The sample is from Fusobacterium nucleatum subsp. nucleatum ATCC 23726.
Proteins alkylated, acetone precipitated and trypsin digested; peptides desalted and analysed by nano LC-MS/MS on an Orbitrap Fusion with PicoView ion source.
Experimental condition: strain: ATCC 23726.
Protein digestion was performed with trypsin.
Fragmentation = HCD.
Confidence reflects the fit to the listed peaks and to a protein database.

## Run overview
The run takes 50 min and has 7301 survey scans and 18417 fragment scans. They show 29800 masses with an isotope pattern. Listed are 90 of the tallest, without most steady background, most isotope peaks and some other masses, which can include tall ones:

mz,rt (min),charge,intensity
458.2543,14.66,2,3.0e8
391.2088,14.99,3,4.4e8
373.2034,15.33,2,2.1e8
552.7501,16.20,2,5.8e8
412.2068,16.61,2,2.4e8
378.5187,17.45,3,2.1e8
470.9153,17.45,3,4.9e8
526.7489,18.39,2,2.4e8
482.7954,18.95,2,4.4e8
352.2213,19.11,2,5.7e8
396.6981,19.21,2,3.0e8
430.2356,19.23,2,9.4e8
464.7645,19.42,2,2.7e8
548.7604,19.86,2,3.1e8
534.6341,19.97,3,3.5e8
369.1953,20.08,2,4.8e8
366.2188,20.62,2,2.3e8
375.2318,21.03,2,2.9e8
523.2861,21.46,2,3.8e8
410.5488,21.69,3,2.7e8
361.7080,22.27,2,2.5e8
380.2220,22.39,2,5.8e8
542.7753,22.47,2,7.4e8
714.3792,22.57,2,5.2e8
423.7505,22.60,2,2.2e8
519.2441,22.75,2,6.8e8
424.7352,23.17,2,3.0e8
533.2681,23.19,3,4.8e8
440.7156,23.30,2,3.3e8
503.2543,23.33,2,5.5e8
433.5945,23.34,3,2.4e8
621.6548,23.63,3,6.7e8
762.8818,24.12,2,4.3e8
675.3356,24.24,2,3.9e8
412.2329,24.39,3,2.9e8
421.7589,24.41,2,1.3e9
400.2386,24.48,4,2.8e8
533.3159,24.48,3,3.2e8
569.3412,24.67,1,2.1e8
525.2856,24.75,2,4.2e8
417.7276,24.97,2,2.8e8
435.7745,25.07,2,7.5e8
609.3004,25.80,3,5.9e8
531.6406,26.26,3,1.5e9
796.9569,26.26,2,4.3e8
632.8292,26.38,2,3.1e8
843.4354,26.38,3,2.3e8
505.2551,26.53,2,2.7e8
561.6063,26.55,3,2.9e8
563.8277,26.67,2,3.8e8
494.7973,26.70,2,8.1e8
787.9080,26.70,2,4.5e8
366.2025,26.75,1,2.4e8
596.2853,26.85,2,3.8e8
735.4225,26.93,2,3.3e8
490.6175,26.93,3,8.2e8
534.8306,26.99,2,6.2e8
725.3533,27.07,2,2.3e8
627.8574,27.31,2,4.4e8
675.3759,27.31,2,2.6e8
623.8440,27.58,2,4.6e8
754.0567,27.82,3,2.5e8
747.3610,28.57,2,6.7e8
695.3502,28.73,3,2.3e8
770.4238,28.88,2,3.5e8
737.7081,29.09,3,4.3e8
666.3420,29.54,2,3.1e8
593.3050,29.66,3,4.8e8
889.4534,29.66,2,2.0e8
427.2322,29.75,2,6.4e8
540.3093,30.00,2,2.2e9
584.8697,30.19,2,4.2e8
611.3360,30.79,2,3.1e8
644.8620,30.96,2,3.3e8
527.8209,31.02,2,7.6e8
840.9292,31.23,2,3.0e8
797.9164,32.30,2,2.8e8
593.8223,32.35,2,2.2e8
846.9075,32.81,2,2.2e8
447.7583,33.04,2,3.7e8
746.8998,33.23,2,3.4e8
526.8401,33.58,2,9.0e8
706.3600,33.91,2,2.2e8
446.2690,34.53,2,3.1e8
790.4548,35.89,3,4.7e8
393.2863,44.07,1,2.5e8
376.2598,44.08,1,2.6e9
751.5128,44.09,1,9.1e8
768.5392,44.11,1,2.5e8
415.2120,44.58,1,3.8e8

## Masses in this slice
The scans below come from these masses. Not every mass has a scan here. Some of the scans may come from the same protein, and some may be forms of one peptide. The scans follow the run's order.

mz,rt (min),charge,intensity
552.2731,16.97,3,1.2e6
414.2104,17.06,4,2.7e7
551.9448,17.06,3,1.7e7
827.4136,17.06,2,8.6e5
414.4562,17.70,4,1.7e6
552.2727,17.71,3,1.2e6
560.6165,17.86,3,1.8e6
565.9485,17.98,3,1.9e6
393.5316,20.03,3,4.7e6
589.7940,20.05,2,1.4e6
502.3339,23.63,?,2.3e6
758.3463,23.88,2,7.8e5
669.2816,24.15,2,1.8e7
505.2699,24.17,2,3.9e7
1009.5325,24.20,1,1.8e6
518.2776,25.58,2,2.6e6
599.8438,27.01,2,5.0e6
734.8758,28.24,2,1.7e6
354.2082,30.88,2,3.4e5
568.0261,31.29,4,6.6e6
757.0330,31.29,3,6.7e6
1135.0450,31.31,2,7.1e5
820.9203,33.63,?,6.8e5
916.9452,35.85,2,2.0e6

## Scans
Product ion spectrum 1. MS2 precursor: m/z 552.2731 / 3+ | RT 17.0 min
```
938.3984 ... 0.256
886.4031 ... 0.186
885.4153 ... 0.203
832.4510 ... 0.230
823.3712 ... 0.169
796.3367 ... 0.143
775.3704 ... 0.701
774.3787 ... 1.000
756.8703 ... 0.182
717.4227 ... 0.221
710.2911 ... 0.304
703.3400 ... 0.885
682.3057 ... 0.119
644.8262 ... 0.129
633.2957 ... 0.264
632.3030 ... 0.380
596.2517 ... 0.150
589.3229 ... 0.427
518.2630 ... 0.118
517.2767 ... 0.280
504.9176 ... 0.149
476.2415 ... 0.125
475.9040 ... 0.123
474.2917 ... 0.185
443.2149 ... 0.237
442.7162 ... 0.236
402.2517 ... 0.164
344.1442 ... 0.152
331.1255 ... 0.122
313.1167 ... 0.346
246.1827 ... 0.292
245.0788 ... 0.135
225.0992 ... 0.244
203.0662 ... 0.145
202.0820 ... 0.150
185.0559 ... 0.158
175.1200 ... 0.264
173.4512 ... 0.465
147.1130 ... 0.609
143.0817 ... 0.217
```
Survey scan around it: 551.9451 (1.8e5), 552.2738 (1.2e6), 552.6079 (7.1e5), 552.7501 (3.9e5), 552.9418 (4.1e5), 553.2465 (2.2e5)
Marked peaks: 143.0817 = b2, 147.1130 = y1, 246.1827 = y2, 344.1442 = internal N[Deamidated]EV, 443.2149 = internal N[Deamidated]EVV, 474.2917 = y4, 475.9040 = y12^3+, 476.2415 = y12^3+ isotope, 504.9176 = y13^3+, 589.3229 = y5, 596.2517 = b6, 644.8262 = y11^2+, 710.2911 = b7, 717.4227 = y6, 756.8703 = y13^2+, 823.3712 = b8, 832.4510 = y7, 938.3984 = b9
Suggested sequence: AASHNDNLDKN[Deamidated]EVVK [98%]
Source protein: ADP-L-glycero-D-manno-heptose-6-epimerase (hldD, Q8RIA5)

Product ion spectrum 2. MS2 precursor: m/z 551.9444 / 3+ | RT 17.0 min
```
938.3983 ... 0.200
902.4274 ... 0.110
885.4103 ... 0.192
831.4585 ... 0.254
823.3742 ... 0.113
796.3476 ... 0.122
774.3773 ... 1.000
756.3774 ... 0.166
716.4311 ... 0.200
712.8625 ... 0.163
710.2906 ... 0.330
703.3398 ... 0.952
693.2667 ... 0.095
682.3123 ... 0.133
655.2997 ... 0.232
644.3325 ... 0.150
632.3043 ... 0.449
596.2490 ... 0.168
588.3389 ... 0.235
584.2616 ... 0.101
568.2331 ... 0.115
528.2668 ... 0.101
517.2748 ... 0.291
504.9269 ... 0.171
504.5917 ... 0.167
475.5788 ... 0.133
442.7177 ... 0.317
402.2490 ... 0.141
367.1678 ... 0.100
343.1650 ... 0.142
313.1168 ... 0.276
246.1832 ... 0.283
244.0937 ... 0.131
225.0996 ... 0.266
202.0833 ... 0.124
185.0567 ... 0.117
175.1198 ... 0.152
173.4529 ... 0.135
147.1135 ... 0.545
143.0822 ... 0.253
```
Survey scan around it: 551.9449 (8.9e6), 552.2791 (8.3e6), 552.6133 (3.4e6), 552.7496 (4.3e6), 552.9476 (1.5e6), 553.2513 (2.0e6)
Relative to scan 1, the neutral mass is about 0.99 Da lighter. Shared peaks include scan 1's b2, b6, b7, b8, b9, y1 and y2. Shifted by that mass, divided by the ion's charge: that scan's y5 to 588.3389, y6 to 716.4311, y7 to 831.4585, y11^2+ to 644.3325, y12^3+ to 475.5788.
Marked peaks: 143.0822 = b2, 147.1135 = y1, 246.1832 = y2, 343.1650 = internal DNL, 367.1678 = b4, 475.5788 = y12^3+, 504.5917 = y13^3+, 504.9269 = y13^3+ isotope, 528.2668 = y14^3+, 588.3389 = y5, 596.2490 = b6, 644.3325 = y11^2+, 655.2997 = b12^2+, 693.2667 = b7-17, 710.2906 = b7, 712.8625 = y12^2+, 716.4311 = y6, 756.3774 = y13^2+, 823.3742 = b8, 831.4585 = y7, 938.3983 = b9
Suggested sequence: AASHNDNLDKNEVVK [99%]
Source protein: ADP-L-glycero-D-manno-heptose-6-epimerase (hldD, Q8RIA5)
Probable second peptide in the scan: DSQAADDQVR (2+), giving 175.1198 = y1, 402.2490 = y3, 517.2748 = y4, 632.3043 = y5, 703.3398 = y6, 774.3773 = y7

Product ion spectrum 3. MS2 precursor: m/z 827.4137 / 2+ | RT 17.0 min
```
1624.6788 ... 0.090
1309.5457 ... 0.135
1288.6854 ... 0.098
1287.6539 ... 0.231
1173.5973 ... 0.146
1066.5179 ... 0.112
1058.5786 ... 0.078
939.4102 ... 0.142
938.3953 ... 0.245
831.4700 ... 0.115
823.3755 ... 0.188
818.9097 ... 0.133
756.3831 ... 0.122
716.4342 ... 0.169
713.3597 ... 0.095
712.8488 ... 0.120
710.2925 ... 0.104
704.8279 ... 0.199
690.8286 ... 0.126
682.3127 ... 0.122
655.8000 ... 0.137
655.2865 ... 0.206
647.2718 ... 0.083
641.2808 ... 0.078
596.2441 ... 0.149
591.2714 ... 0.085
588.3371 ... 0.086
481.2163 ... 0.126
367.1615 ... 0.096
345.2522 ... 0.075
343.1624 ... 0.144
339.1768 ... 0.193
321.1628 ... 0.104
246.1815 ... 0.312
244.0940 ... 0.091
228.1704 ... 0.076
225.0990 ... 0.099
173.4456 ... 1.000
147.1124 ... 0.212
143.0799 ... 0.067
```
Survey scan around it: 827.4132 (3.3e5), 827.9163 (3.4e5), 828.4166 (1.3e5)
Same neutral mass as scan 2, in a different charge state and at about the same time. Shared peaks include that scan's b12^2+, y1, y2, y5, y6, y7, y12^2+ and y13^2+.
Marked peaks: 143.0799 = b2, 147.1124 = y1, 225.0990 = internal SH, 228.1704 = y2-18, 244.0940 = internal NE, 246.1815 = y2, 343.1624 = internal DNL, 345.2522 = y3, 481.2163 = b5, 588.3371 = y5, 596.2441 = b6, 655.2865 = b12^2+, 704.8279 = b13^2+, 710.2925 = b7, 712.8488 = y12^2+, 716.4342 = y6, 756.3831 = y13^2+, 818.9097 = p-17^2+, 823.3755 = b8, 831.4700 = y7, 938.3953 = b9, 1058.5786 = y9, 1173.5973 = y10, 1287.6539 = y11
Suggested sequence: AASHNDNLDKNEVVK [99%]
Source protein: ADP-L-glycero-D-manno-heptose-6-epimerase (hldD, Q8RIA5)

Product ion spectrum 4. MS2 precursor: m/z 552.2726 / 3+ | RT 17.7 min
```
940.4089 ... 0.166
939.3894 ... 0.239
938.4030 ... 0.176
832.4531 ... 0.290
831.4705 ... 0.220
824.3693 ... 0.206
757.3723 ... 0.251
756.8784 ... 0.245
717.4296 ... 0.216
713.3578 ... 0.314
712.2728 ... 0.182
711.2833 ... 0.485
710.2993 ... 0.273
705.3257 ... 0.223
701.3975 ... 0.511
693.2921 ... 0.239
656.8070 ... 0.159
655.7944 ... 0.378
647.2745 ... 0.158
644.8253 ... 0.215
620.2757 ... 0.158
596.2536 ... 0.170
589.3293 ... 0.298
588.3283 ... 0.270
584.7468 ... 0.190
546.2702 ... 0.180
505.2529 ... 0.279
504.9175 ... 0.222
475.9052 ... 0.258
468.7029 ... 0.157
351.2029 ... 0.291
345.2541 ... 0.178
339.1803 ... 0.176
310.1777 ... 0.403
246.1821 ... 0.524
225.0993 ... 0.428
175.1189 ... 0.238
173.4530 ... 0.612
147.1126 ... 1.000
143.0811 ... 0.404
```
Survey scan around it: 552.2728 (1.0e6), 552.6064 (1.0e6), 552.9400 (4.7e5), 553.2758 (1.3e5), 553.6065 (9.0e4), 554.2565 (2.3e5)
Same precursor as scan 1. Shared peaks include scan 1's y1, y2, y5, y6, y7, y11^2+, y13^2+ and y13^3+.
Marked peaks: 143.0811 = b2, 147.1126 = y1, 225.0993 = internal SH, 246.1821 = y2, 345.2541 = y3, 504.9175 = y13^3+, 505.2529 = y13^3+ isotope, 546.2702 = p-18^3+, 589.3293 = y5, 596.2536 = b6, 644.8253 = y11^2+, 647.2745 = b12-17^2+, 655.7944 = b12^2+, 705.3257 = b13^2+, 710.2993 = b7, 713.3578 = y12^2+, 717.4296 = y6, 756.8784 = y13^2+, 832.4531 = y7, 938.4030 = b9
Suggested sequence: AASHNDNLDKN[Deamidated]EVVK [85%]; or AASHNDN[Deamidated]LDKNEVVK [5%]
Source protein: ADP-L-glycero-D-manno-heptose-6-epimerase (hldD, Q8RIA5)

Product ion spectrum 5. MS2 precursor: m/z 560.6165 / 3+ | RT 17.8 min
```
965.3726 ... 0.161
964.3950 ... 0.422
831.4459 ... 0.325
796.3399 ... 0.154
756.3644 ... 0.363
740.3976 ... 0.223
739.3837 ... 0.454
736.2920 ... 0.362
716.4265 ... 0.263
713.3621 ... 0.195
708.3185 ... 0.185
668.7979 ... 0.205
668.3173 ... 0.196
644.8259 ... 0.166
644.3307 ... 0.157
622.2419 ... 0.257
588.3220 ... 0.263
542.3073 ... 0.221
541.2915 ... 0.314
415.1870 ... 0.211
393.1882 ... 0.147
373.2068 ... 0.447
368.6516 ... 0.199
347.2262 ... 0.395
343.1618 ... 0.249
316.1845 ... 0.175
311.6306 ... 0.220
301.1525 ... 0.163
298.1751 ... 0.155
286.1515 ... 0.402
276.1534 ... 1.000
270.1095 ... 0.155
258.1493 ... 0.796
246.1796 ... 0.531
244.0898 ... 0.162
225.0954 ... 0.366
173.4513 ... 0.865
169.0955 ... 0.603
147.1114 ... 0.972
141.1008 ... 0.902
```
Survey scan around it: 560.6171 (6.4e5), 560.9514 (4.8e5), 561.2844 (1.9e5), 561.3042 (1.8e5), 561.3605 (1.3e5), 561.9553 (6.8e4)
Compared with scan 3, the neutral mass is about 26.01 Da heavier. Shared peaks include that scan's y1, y2 and y6. Moved by the same mass: scan 3's b2 to 169.0955, b7 to 736.2920, b9 to 964.3950.
Marked peaks: 141.1008 = a2, 147.1114 = y1, 169.0955 = b2, 246.1796 = y2, 286.1515 = y5-17^2+, 311.6306 = b6^2+, 368.6516 = b7^2+, 393.1882 = b4, 588.3220 = y5, 622.2419 = b6, 644.3307 = y11^2+, 716.4265 = y6, 736.2920 = b7, 756.3644 = y13^2+, 831.4459 = y7, 964.3950 = b9
Suggested sequence: [Delta:H(2)C(2)]-AASHNDNLDKNEVVK [85%]; or other [15%]
Source protein: ADP-L-glycero-D-manno-heptose-6-epimerase (hldD, Q8RIA5)

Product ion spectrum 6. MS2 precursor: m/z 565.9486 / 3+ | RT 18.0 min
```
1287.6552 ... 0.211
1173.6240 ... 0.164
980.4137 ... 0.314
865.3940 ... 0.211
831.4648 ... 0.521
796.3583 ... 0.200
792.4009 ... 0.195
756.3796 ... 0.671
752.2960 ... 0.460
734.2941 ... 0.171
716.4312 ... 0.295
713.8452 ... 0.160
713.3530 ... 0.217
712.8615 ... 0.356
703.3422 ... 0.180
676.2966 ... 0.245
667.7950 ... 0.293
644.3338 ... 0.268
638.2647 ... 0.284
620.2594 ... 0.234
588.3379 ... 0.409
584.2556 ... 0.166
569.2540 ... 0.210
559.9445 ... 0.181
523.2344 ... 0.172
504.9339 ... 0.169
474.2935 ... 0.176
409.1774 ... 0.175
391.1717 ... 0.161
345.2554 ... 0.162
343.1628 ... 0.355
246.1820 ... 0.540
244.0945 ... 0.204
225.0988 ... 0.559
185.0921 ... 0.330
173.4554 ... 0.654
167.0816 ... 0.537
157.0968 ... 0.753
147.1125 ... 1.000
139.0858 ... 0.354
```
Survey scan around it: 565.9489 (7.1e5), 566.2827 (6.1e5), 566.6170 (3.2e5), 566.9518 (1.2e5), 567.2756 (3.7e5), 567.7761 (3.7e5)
Compared with scan 3, the neutral mass is about 42.01 Da heavier. The peaks in common include scan 3's y2, y3, y5, y6, y7, y11, y12^2+ and y13^2+. Shifted by that mass: that scan's b2 to 185.0921, b5 to 523.2344, b6 to 638.2647, b7 to 752.2960, b8 to 865.3940.
Marked peaks: 147.1125 = y1, 157.0968 = a2, 167.0816 = b2-18, 185.0921 = b2, 225.0988 = internal SH, 244.0945 = internal NE, 246.1820 = y2, 343.1628 = internal DNL, 345.2554 = y3, 391.1717 = b4-18, 409.1774 = b4, 474.2935 = y4, 523.2344 = b5, 559.9445 = p-18^3+, 588.3379 = y5, 638.2647 = b6, 644.3338 = y11^2+, 667.7950 = b12-17^2+, 676.2966 = b12^2+, 712.8615 = y12^2+, 716.4312 = y6, 734.2941 = b7-18, 752.2960 = b7, 756.3796 = y13^2+, 831.4648 = y7, 865.3940 = b8, 980.4137 = b9, 1173.6240 = y10, 1287.6552 = y11
Suggested sequence: [Acetyl]-AASHNDNLDKNEVVK [85%]; or other [15%]
Source protein: ADP-L-glycero-D-manno-heptose-6-epimerase (hldD, Q8RIA5)

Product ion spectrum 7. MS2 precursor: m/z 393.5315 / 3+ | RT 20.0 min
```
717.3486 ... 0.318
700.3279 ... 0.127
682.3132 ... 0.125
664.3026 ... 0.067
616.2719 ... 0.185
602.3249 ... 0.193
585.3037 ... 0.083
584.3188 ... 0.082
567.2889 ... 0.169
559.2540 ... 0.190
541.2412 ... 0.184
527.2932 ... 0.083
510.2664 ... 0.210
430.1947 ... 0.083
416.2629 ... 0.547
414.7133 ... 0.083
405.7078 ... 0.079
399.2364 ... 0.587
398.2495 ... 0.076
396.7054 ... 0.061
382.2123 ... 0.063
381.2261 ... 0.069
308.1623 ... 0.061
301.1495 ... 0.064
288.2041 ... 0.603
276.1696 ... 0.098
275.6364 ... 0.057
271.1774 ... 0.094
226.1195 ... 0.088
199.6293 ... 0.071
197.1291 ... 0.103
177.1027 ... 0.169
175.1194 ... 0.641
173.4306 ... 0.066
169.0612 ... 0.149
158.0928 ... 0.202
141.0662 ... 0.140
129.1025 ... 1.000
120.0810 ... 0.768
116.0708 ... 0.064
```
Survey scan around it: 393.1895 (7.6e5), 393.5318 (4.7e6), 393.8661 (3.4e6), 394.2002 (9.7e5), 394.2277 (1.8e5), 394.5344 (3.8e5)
Marked peaks: 120.0810 = imm(F), 158.0928 = y1-17, 169.0612 = b2-18, 175.1194 = y1, 271.1774 = y2-17, 276.1696 = internal FK, 288.2041 = y2, 301.1495 = internal KDG, 398.2495 = y3-18, 399.2364 = y3-17, 414.7133 = y7-17^2+, 416.2629 = y3, 430.1947 = internal KDGE, 527.2932 = y4-18, 559.2540 = b5-18, 584.3188 = y5-18, 585.3037 = y5-17, 602.3249 = y5, 616.2719 = b6-18, 700.3279 = y6-17, 717.3486 = y6
Suggested sequence: EGFKDGEQLR [99%]
Source protein: ADP-L-glycero-D-manno-heptose-6-epimerase (hldD, Q8RIA5)

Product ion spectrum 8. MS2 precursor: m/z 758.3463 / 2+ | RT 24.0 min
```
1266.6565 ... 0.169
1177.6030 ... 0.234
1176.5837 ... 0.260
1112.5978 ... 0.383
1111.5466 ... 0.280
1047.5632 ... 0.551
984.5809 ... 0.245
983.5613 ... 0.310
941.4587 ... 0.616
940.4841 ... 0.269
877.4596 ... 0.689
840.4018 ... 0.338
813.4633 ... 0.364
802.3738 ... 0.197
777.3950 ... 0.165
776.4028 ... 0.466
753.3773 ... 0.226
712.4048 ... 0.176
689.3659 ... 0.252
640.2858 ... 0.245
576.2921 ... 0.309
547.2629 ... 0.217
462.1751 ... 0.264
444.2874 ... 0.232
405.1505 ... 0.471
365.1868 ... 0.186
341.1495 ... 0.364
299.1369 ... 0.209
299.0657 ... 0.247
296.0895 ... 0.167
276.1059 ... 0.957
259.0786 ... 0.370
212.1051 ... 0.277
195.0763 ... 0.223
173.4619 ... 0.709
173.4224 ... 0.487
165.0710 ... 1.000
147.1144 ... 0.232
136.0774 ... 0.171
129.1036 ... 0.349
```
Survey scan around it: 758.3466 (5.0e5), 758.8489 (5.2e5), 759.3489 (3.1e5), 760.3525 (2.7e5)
Marked peaks: 129.1036 = y1-18, 147.1144 = y1, 212.1051 = b2-64, 259.0786 = b2-17, 276.1059 = b2, 341.1495 = b3-64, 405.1505 = b3, 462.1751 = b4, 640.2858 = y5, 753.3773 = y6, 840.4018 = y7, 941.4587 = y8, 1111.5466 = y10
Suggested sequence: M[Oxidation]QEGLTSLMQM[Dioxidation]AK [50%]; or M[Oxidation]QEGLTSLM[Dioxidation]QMAK [35%]
Source protein: Acetyl-coenzyme A carboxylase carboxyl transferase subunit beta (accD, Q8RGA0)

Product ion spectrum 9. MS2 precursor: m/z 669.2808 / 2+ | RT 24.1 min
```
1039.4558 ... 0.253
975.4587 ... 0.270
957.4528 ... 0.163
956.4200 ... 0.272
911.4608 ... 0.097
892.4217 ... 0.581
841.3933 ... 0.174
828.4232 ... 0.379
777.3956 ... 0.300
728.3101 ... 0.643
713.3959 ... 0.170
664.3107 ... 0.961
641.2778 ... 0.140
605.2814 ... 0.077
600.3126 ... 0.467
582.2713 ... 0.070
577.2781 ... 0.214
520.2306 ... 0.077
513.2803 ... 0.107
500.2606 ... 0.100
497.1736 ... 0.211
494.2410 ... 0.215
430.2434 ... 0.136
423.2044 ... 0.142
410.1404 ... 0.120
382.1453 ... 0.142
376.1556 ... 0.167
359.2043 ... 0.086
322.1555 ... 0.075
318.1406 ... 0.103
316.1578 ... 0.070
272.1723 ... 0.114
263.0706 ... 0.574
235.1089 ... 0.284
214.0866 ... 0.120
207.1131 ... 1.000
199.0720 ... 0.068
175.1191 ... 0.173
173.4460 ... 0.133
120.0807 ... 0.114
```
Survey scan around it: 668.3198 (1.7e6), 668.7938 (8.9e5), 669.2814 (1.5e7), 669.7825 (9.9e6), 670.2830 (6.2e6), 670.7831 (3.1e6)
Marked peaks: 120.0807 = imm(F), 175.1191 = y1, 207.1131 = a2, 235.1089 = b2, 376.1556 = internal M[Oxidation]DL, 382.1453 = b3, 410.1404 = internal FM[Oxidation]D, 497.1736 = b4, 641.2778 = y5, 728.3101 = y6, 841.3933 = y7, 956.4200 = y8, 1039.4558 = y9-64
Suggested sequence: SFM[Oxidation]DLSMATM[Dioxidation]R [45%]; or SFM[Oxidation]DLSM[Dioxidation]ATMR [40%]
Source protein: ADP-L-glycero-D-manno-heptose-6-epimerase (hldD, Q8RIA5)

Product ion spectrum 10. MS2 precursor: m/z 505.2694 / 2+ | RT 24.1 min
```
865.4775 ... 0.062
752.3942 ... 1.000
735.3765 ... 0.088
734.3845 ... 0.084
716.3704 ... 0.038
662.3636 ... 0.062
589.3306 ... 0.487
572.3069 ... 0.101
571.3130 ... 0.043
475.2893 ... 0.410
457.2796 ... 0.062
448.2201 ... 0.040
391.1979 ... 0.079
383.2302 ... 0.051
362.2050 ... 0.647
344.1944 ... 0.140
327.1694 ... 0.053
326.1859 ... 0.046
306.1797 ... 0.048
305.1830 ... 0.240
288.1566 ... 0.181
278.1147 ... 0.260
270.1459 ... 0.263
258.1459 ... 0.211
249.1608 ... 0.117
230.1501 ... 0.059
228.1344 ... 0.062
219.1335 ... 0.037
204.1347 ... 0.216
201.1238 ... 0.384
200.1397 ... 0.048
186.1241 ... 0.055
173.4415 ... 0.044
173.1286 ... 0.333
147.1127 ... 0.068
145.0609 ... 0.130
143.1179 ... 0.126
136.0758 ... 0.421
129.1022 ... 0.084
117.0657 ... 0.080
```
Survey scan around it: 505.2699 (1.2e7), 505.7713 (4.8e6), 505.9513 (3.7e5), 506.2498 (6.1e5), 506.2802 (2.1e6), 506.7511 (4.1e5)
Marked peaks: 117.0657 = a2, 129.1022 = y1-18, 136.0758 = imm(Y), 145.0609 = b2, 147.1127 = y1, 186.1241 = y2-18, 200.1397 = internal NI-28, 204.1347 = y2, 228.1344 = internal NI, 230.1501 = a3, 258.1459 = b3, 278.1147 = internal YN, 288.1566 = y3-17, 305.1830 = y3, 344.1944 = y4-18, 362.2050 = y4, 391.1979 = internal IYN, 448.2201 = internal GIYN, 457.2796 = y5-18, 475.2893 = y5, 571.3130 = y6-18, 572.3069 = y6-17, 589.3306 = y6, 734.3845 = y7-18, 735.3765 = y7-17, 752.3942 = y7, 865.4775 = y8
Suggested sequence: SGIYNIGTGK [99%]
Source protein: ADP-L-glycero-D-manno-heptose-6-epimerase (hldD, Q8RIA5)

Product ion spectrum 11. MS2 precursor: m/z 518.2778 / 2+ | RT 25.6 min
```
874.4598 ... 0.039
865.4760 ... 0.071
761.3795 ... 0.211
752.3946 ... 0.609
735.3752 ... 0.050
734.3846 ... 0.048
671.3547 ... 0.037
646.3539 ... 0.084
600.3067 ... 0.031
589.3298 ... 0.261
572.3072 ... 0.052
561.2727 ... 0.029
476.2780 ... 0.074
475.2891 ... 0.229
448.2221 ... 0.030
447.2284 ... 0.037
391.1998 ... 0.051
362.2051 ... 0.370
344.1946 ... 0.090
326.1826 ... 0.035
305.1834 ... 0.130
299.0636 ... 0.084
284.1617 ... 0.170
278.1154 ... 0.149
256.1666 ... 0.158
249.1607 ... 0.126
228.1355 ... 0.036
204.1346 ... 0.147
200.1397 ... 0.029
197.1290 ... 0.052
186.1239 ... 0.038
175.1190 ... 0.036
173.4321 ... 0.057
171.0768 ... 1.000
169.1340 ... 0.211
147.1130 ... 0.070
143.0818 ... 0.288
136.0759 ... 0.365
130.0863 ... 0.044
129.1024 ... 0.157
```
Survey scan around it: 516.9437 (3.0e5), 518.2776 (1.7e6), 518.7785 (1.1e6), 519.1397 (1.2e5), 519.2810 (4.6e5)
Against scan 10, the neutral mass is about 26.02 Da heavier. Shared peaks include that scan's y1, y2, y3, y4, y5, y6, y7 and y8. Shifted by that mass: that scan's b2 to 171.0768, b3 to 284.1617.
Marked peaks: 129.1024 = y1-18, 130.0863 = y1-17, 136.0759 = imm(Y), 143.0818 = a2, 147.1130 = y1, 171.0768 = b2, 186.1239 = y2-18, 200.1397 = internal NI-28, 204.1346 = y2, 228.1355 = internal NI, 256.1666 = a3, 278.1154 = internal YN, 284.1617 = b3, 305.1834 = y3, 344.1946 = y4-18, 362.2051 = y4, 391.1998 = internal IYN, 447.2284 = b4, 448.2221 = internal GIYN, 475.2891 = y5, 561.2727 = b5, 572.3072 = y6-17, 589.3298 = y6, 734.3846 = y7-18, 735.3752 = y7-17, 752.3946 = y7, 865.4760 = y8
Suggested sequence: [Delta:H(2)C(2)]-SGIYNIGTGK [85%]; or other [15%]
Source protein: ADP-L-glycero-D-manno-heptose-6-epimerase (hldD, Q8RIA5)

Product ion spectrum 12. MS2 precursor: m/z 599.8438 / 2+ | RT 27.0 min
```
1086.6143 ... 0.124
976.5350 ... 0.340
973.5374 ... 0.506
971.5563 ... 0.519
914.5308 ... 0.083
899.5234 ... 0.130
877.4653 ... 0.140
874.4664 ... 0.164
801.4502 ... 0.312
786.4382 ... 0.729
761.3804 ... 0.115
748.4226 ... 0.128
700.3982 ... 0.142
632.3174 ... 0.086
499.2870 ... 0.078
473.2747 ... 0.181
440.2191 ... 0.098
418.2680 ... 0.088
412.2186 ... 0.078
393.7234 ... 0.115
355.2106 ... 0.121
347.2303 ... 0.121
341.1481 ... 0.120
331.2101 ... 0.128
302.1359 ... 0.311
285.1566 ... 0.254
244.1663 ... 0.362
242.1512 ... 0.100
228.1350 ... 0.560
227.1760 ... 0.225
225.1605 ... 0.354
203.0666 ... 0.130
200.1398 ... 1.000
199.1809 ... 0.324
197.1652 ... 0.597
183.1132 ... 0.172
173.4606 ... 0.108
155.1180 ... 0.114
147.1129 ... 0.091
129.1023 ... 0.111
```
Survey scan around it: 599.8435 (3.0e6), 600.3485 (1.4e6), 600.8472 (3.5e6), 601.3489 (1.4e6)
Marked peaks: 129.1023 = y1-18, 147.1129 = y1, 200.1398 = a2, 228.1350 = b2, 244.1663 = y2, 285.1566 = b3, 473.2747 = y4, 499.2870 = b5, 700.3982 = y6, 801.4502 = y7, 914.5308 = y8, 971.5563 = y9
Suggested sequence: NLGLTNITQPK [99%]
Source protein: Acetyl-coenzyme A carboxylase carboxyl transferase subunit beta (accD, Q8RGA0)

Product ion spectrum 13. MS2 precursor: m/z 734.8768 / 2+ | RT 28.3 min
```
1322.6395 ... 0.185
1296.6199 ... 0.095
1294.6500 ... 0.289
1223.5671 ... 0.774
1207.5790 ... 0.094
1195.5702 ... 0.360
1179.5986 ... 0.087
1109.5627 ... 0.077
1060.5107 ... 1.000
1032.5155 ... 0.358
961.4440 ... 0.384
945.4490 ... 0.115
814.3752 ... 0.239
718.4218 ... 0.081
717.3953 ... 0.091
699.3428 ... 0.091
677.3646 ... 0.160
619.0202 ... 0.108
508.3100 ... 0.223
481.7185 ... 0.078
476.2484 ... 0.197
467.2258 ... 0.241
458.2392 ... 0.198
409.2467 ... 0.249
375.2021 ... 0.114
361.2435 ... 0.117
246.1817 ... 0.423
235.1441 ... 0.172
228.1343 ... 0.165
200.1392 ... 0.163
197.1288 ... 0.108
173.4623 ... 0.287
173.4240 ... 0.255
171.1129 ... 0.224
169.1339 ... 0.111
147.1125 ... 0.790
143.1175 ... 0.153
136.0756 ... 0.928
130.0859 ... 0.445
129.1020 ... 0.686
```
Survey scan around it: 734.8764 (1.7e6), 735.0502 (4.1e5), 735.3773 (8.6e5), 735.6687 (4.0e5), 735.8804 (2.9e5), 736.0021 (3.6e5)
Marked peaks: 129.1020 = y1-18, 130.0859 = y1-17, 136.0756 = imm(Y), 147.1125 = y1, 246.1817 = y2, 409.2467 = y3, 508.3100 = y4, 677.3646 = y11^2+, 699.3428 = b6, 814.3752 = b7, 961.4440 = b8, 1032.5155 = a9, 1060.5107 = b9, 1195.5702 = a10, 1223.5671 = b10, 1294.6500 = a11, 1322.6395 = b11
Suggested sequence: DGEQLRDFVYVK [99%]
Source protein: ADP-L-glycero-D-manno-heptose-6-epimerase (hldD, Q8RIA5)

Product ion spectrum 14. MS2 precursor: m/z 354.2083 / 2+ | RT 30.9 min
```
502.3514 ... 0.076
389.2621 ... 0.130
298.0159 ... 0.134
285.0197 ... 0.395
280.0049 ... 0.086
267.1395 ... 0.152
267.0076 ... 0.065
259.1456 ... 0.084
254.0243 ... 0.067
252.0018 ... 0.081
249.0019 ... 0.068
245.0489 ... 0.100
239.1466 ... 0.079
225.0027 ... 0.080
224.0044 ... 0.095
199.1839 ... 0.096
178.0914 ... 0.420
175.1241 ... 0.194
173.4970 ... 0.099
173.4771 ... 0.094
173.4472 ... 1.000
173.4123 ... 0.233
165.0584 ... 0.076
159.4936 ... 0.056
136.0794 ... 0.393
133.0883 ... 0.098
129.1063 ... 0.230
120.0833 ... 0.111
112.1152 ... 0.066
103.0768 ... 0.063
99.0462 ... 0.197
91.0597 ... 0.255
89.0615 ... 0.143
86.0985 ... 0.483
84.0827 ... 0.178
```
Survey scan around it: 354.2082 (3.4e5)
Marked peaks: -
Suggested sequence: unidentified

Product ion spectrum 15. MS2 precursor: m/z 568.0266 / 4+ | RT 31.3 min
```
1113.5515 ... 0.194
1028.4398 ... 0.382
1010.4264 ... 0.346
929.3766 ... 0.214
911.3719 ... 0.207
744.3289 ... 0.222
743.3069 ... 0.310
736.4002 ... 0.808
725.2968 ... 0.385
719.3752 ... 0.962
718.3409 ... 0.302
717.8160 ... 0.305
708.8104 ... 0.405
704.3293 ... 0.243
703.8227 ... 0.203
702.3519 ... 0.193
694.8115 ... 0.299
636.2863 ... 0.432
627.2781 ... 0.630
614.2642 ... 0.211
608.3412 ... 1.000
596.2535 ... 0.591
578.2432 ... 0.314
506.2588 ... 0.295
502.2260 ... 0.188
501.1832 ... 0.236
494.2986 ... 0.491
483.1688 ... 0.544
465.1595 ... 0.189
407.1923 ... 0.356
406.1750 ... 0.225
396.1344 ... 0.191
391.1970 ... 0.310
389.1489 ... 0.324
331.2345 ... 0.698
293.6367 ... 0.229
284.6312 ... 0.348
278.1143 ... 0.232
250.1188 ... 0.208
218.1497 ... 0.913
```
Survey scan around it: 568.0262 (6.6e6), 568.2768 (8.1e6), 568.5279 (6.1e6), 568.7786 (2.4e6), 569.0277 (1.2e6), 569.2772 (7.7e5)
Marked peaks: 218.1497 = y2, 250.1188 = internal NY-28, 278.1143 = internal NY, 331.2345 = y3, 391.1970 = internal YVQ, 396.1344 = b3-18, 406.1750 = internal QNY, 407.1923 = internal KDY, 483.1688 = b4-18, 494.2986 = y4, 501.1832 = b4, 506.2588 = internal VKDY, 596.2535 = b5-18, 608.3412 = y5, 614.2642 = b5, 627.2781 = b11-18^2+, 636.2863 = b11^2+, 708.8104 = b12-18^2+, 717.8160 = b12^2+, 719.3752 = y6-17, 725.2968 = b6-18, 736.4002 = y6, 743.3069 = b6, 911.3719 = b8-18, 929.3766 = b8, 1010.4264 = b9-18, 1028.4398 = b9, 1113.5515 = y9
Suggested sequence: EM[Oxidation]HSLEEGVKDYVQNYLAK [99%]
Source protein: ADP-L-glycero-D-manno-heptose-6-epimerase (hldD, Q8RIA5)

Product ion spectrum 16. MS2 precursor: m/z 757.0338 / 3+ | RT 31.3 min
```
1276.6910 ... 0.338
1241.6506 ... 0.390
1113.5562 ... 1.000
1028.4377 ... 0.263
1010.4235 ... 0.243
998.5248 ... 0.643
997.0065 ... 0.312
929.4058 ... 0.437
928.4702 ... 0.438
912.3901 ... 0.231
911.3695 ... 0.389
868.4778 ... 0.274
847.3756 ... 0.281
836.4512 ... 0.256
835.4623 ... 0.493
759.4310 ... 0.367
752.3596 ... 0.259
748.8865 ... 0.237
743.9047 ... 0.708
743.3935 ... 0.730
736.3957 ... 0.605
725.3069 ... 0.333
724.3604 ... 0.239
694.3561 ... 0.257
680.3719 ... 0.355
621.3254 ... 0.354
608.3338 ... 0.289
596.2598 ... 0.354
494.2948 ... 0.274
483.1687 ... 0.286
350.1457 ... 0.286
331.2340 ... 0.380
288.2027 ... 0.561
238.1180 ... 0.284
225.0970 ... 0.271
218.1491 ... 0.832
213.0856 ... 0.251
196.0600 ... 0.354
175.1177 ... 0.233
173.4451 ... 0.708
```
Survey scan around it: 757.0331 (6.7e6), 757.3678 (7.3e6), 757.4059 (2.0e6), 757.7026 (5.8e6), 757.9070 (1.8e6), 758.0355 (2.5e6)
Same neutral mass as scan 15, in a different charge state and at about the same time. Shared peaks include that scan's b9, y2, y3, y4, y5, y6 and y9.
Marked peaks: 213.0856 = b2-64, 218.1491 = y2, 225.0970 = internal HS, 331.2340 = y3, 350.1457 = b3-64, 483.1687 = b4-18, 494.2948 = y4, 608.3338 = y5, 621.3254 = y10^2+, 736.3957 = y6, 835.4623 = y7, 928.4702 = y16^2+, 997.0065 = y17^2+, 998.5248 = y8, 1010.4235 = b9-18, 1028.4377 = b9, 1113.5562 = y9, 1241.6506 = y10
Suggested sequence: EM[Oxidation]HSLEEGVKDYVQNYLAK [99%]
Source protein: ADP-L-glycero-D-manno-heptose-6-epimerase (hldD, Q8RIA5)

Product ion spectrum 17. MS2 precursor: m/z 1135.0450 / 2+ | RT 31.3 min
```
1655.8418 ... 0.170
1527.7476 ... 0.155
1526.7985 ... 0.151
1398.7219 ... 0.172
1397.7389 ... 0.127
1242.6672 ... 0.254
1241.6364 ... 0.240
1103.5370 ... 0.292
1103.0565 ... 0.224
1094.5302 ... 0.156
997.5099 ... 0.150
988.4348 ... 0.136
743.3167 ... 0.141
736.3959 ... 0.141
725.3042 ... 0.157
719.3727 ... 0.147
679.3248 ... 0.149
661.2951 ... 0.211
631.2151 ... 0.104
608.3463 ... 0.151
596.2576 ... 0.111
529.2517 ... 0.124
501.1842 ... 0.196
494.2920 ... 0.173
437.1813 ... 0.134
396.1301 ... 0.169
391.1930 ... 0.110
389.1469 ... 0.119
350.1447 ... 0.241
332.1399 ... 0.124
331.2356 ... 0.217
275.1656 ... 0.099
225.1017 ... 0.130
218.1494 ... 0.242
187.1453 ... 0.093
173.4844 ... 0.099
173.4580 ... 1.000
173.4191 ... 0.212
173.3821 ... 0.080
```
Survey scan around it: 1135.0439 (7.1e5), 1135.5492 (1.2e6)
Same neutral mass as scan 15, in a different charge state and at about the same time. The peaks in common include scan 15's b4, b6, y2, y3, y4, y5 and y6.
Marked peaks: 218.1494 = y2, 331.2356 = y3, 350.1447 = b3-64, 396.1301 = b3-18, 437.1813 = b4-64, 494.2920 = y4, 501.1842 = b4, 596.2576 = b5-18, 608.3463 = y5, 719.3727 = y6-17, 725.3042 = b6-18, 736.3959 = y6, 743.3167 = b6, 1103.0565 = p-64^2+, 1241.6364 = y10, 1397.7389 = y12, 1526.7985 = y13, 1655.8418 = y14
Suggested sequence: EM[Oxidation]HSLEEGVKDYVQNYLAK [99%]
Source protein: ADP-L-glycero-D-manno-heptose-6-epimerase (hldD, Q8RIA5)

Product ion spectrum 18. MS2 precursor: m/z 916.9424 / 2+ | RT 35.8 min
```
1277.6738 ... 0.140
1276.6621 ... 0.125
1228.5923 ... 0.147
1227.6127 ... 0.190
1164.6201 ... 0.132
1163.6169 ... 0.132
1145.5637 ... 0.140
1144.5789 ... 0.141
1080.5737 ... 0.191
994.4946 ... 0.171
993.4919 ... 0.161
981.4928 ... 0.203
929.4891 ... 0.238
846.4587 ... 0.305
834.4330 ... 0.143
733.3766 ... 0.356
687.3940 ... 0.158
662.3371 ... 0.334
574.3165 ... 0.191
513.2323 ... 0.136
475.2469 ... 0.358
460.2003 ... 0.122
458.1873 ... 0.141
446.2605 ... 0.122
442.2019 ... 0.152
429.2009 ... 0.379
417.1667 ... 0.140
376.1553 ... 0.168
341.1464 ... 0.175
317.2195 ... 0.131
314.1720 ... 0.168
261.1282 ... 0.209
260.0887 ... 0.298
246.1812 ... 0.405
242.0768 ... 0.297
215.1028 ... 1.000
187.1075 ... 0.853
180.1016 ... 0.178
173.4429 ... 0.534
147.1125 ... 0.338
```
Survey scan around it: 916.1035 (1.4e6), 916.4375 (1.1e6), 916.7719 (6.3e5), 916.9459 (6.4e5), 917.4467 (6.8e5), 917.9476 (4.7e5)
Marked peaks: 147.1125 = y1, 187.1075 = a2, 215.1028 = b2, 246.1812 = y2, 261.1282 = internal IM[Oxidation], 314.1720 = b3, 376.1553 = internal DIM[Oxidation], 429.2009 = b4, 475.2469 = y4, 574.3165 = y5, 687.3940 = y6, 834.4330 = y7, 981.4928 = y8, 1080.5737 = y9-64, 1144.5789 = y9, 1227.6127 = y10-64
Suggested sequence: DVVDIM[Oxidation]YFM[Oxidation]LVNDVK [99%]
Source protein: ADP-L-glycero-D-manno-heptose-6-epimerase (hldD, Q8RIA5)

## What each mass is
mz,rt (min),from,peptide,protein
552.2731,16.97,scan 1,AASHNDNLDKN[Deamidated]EVVK,hldD
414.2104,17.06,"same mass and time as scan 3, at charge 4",AASHNDNLDKNEVVK,hldD
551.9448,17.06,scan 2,AASHNDNLDKNEVVK,hldD
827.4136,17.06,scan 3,AASHNDNLDKNEVVK,hldD
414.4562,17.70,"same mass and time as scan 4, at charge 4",AASHNDNLDKN[Deamidated]EVVK (site uncertain),hldD
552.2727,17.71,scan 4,AASHNDNLDKN[Deamidated]EVVK (site uncertain),hldD
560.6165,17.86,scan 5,[Delta:H(2)C(2)]-AASHNDNLDKNEVVK,hldD
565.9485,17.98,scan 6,[Acetyl]-AASHNDNLDKNEVVK,hldD
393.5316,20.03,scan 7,EGFKDGEQLR,hldD
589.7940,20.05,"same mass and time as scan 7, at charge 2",EGFKDGEQLR,hldD
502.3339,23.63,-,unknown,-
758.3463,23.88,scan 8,M[Oxidation]QEGLTSLMQM[Dioxidation]AK (site uncertain),accD
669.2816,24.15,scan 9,SFM[Oxidation]DLSMATM[Dioxidation]R (site uncertain),hldD
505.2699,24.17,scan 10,SGIYNIGTGK,hldD
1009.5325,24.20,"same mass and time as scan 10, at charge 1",SGIYNIGTGK,hldD
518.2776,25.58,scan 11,[Delta:H(2)C(2)]-SGIYNIGTGK,hldD
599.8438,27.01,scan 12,NLGLTNITQPK,accD
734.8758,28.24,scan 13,DGEQLRDFVYVK,hldD
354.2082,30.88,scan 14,unknown,-
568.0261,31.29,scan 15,EM[Oxidation]HSLEEGVKDYVQNYLAK,hldD
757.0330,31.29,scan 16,EM[Oxidation]HSLEEGVKDYVQNYLAK,hldD
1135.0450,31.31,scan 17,EM[Oxidation]HSLEEGVKDYVQNYLAK,hldD
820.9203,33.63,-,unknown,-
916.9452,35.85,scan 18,DVVDIM[Oxidation]YFM[Oxidation]LVNDVK,hldD

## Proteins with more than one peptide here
- Scans 1, 2, 3, 4, 5, 6, 7, 9, 10, 11, 13, 15, 16, 17 and 18: 7 peptides of ADP-L-glycero-D-manno-heptose-6-epimerase (hldD, Q8RIA5). These scans cover residues 210-250, 253-278 and 309-327 of its 332 residues.
- Scans 8 and 12: 2 peptides of Acetyl-coenzyme A carboxylase carboxyl transferase subunit beta (accD, Q8RGA0). These scans cover residues 10-20 and 193-205 of its 304 residues.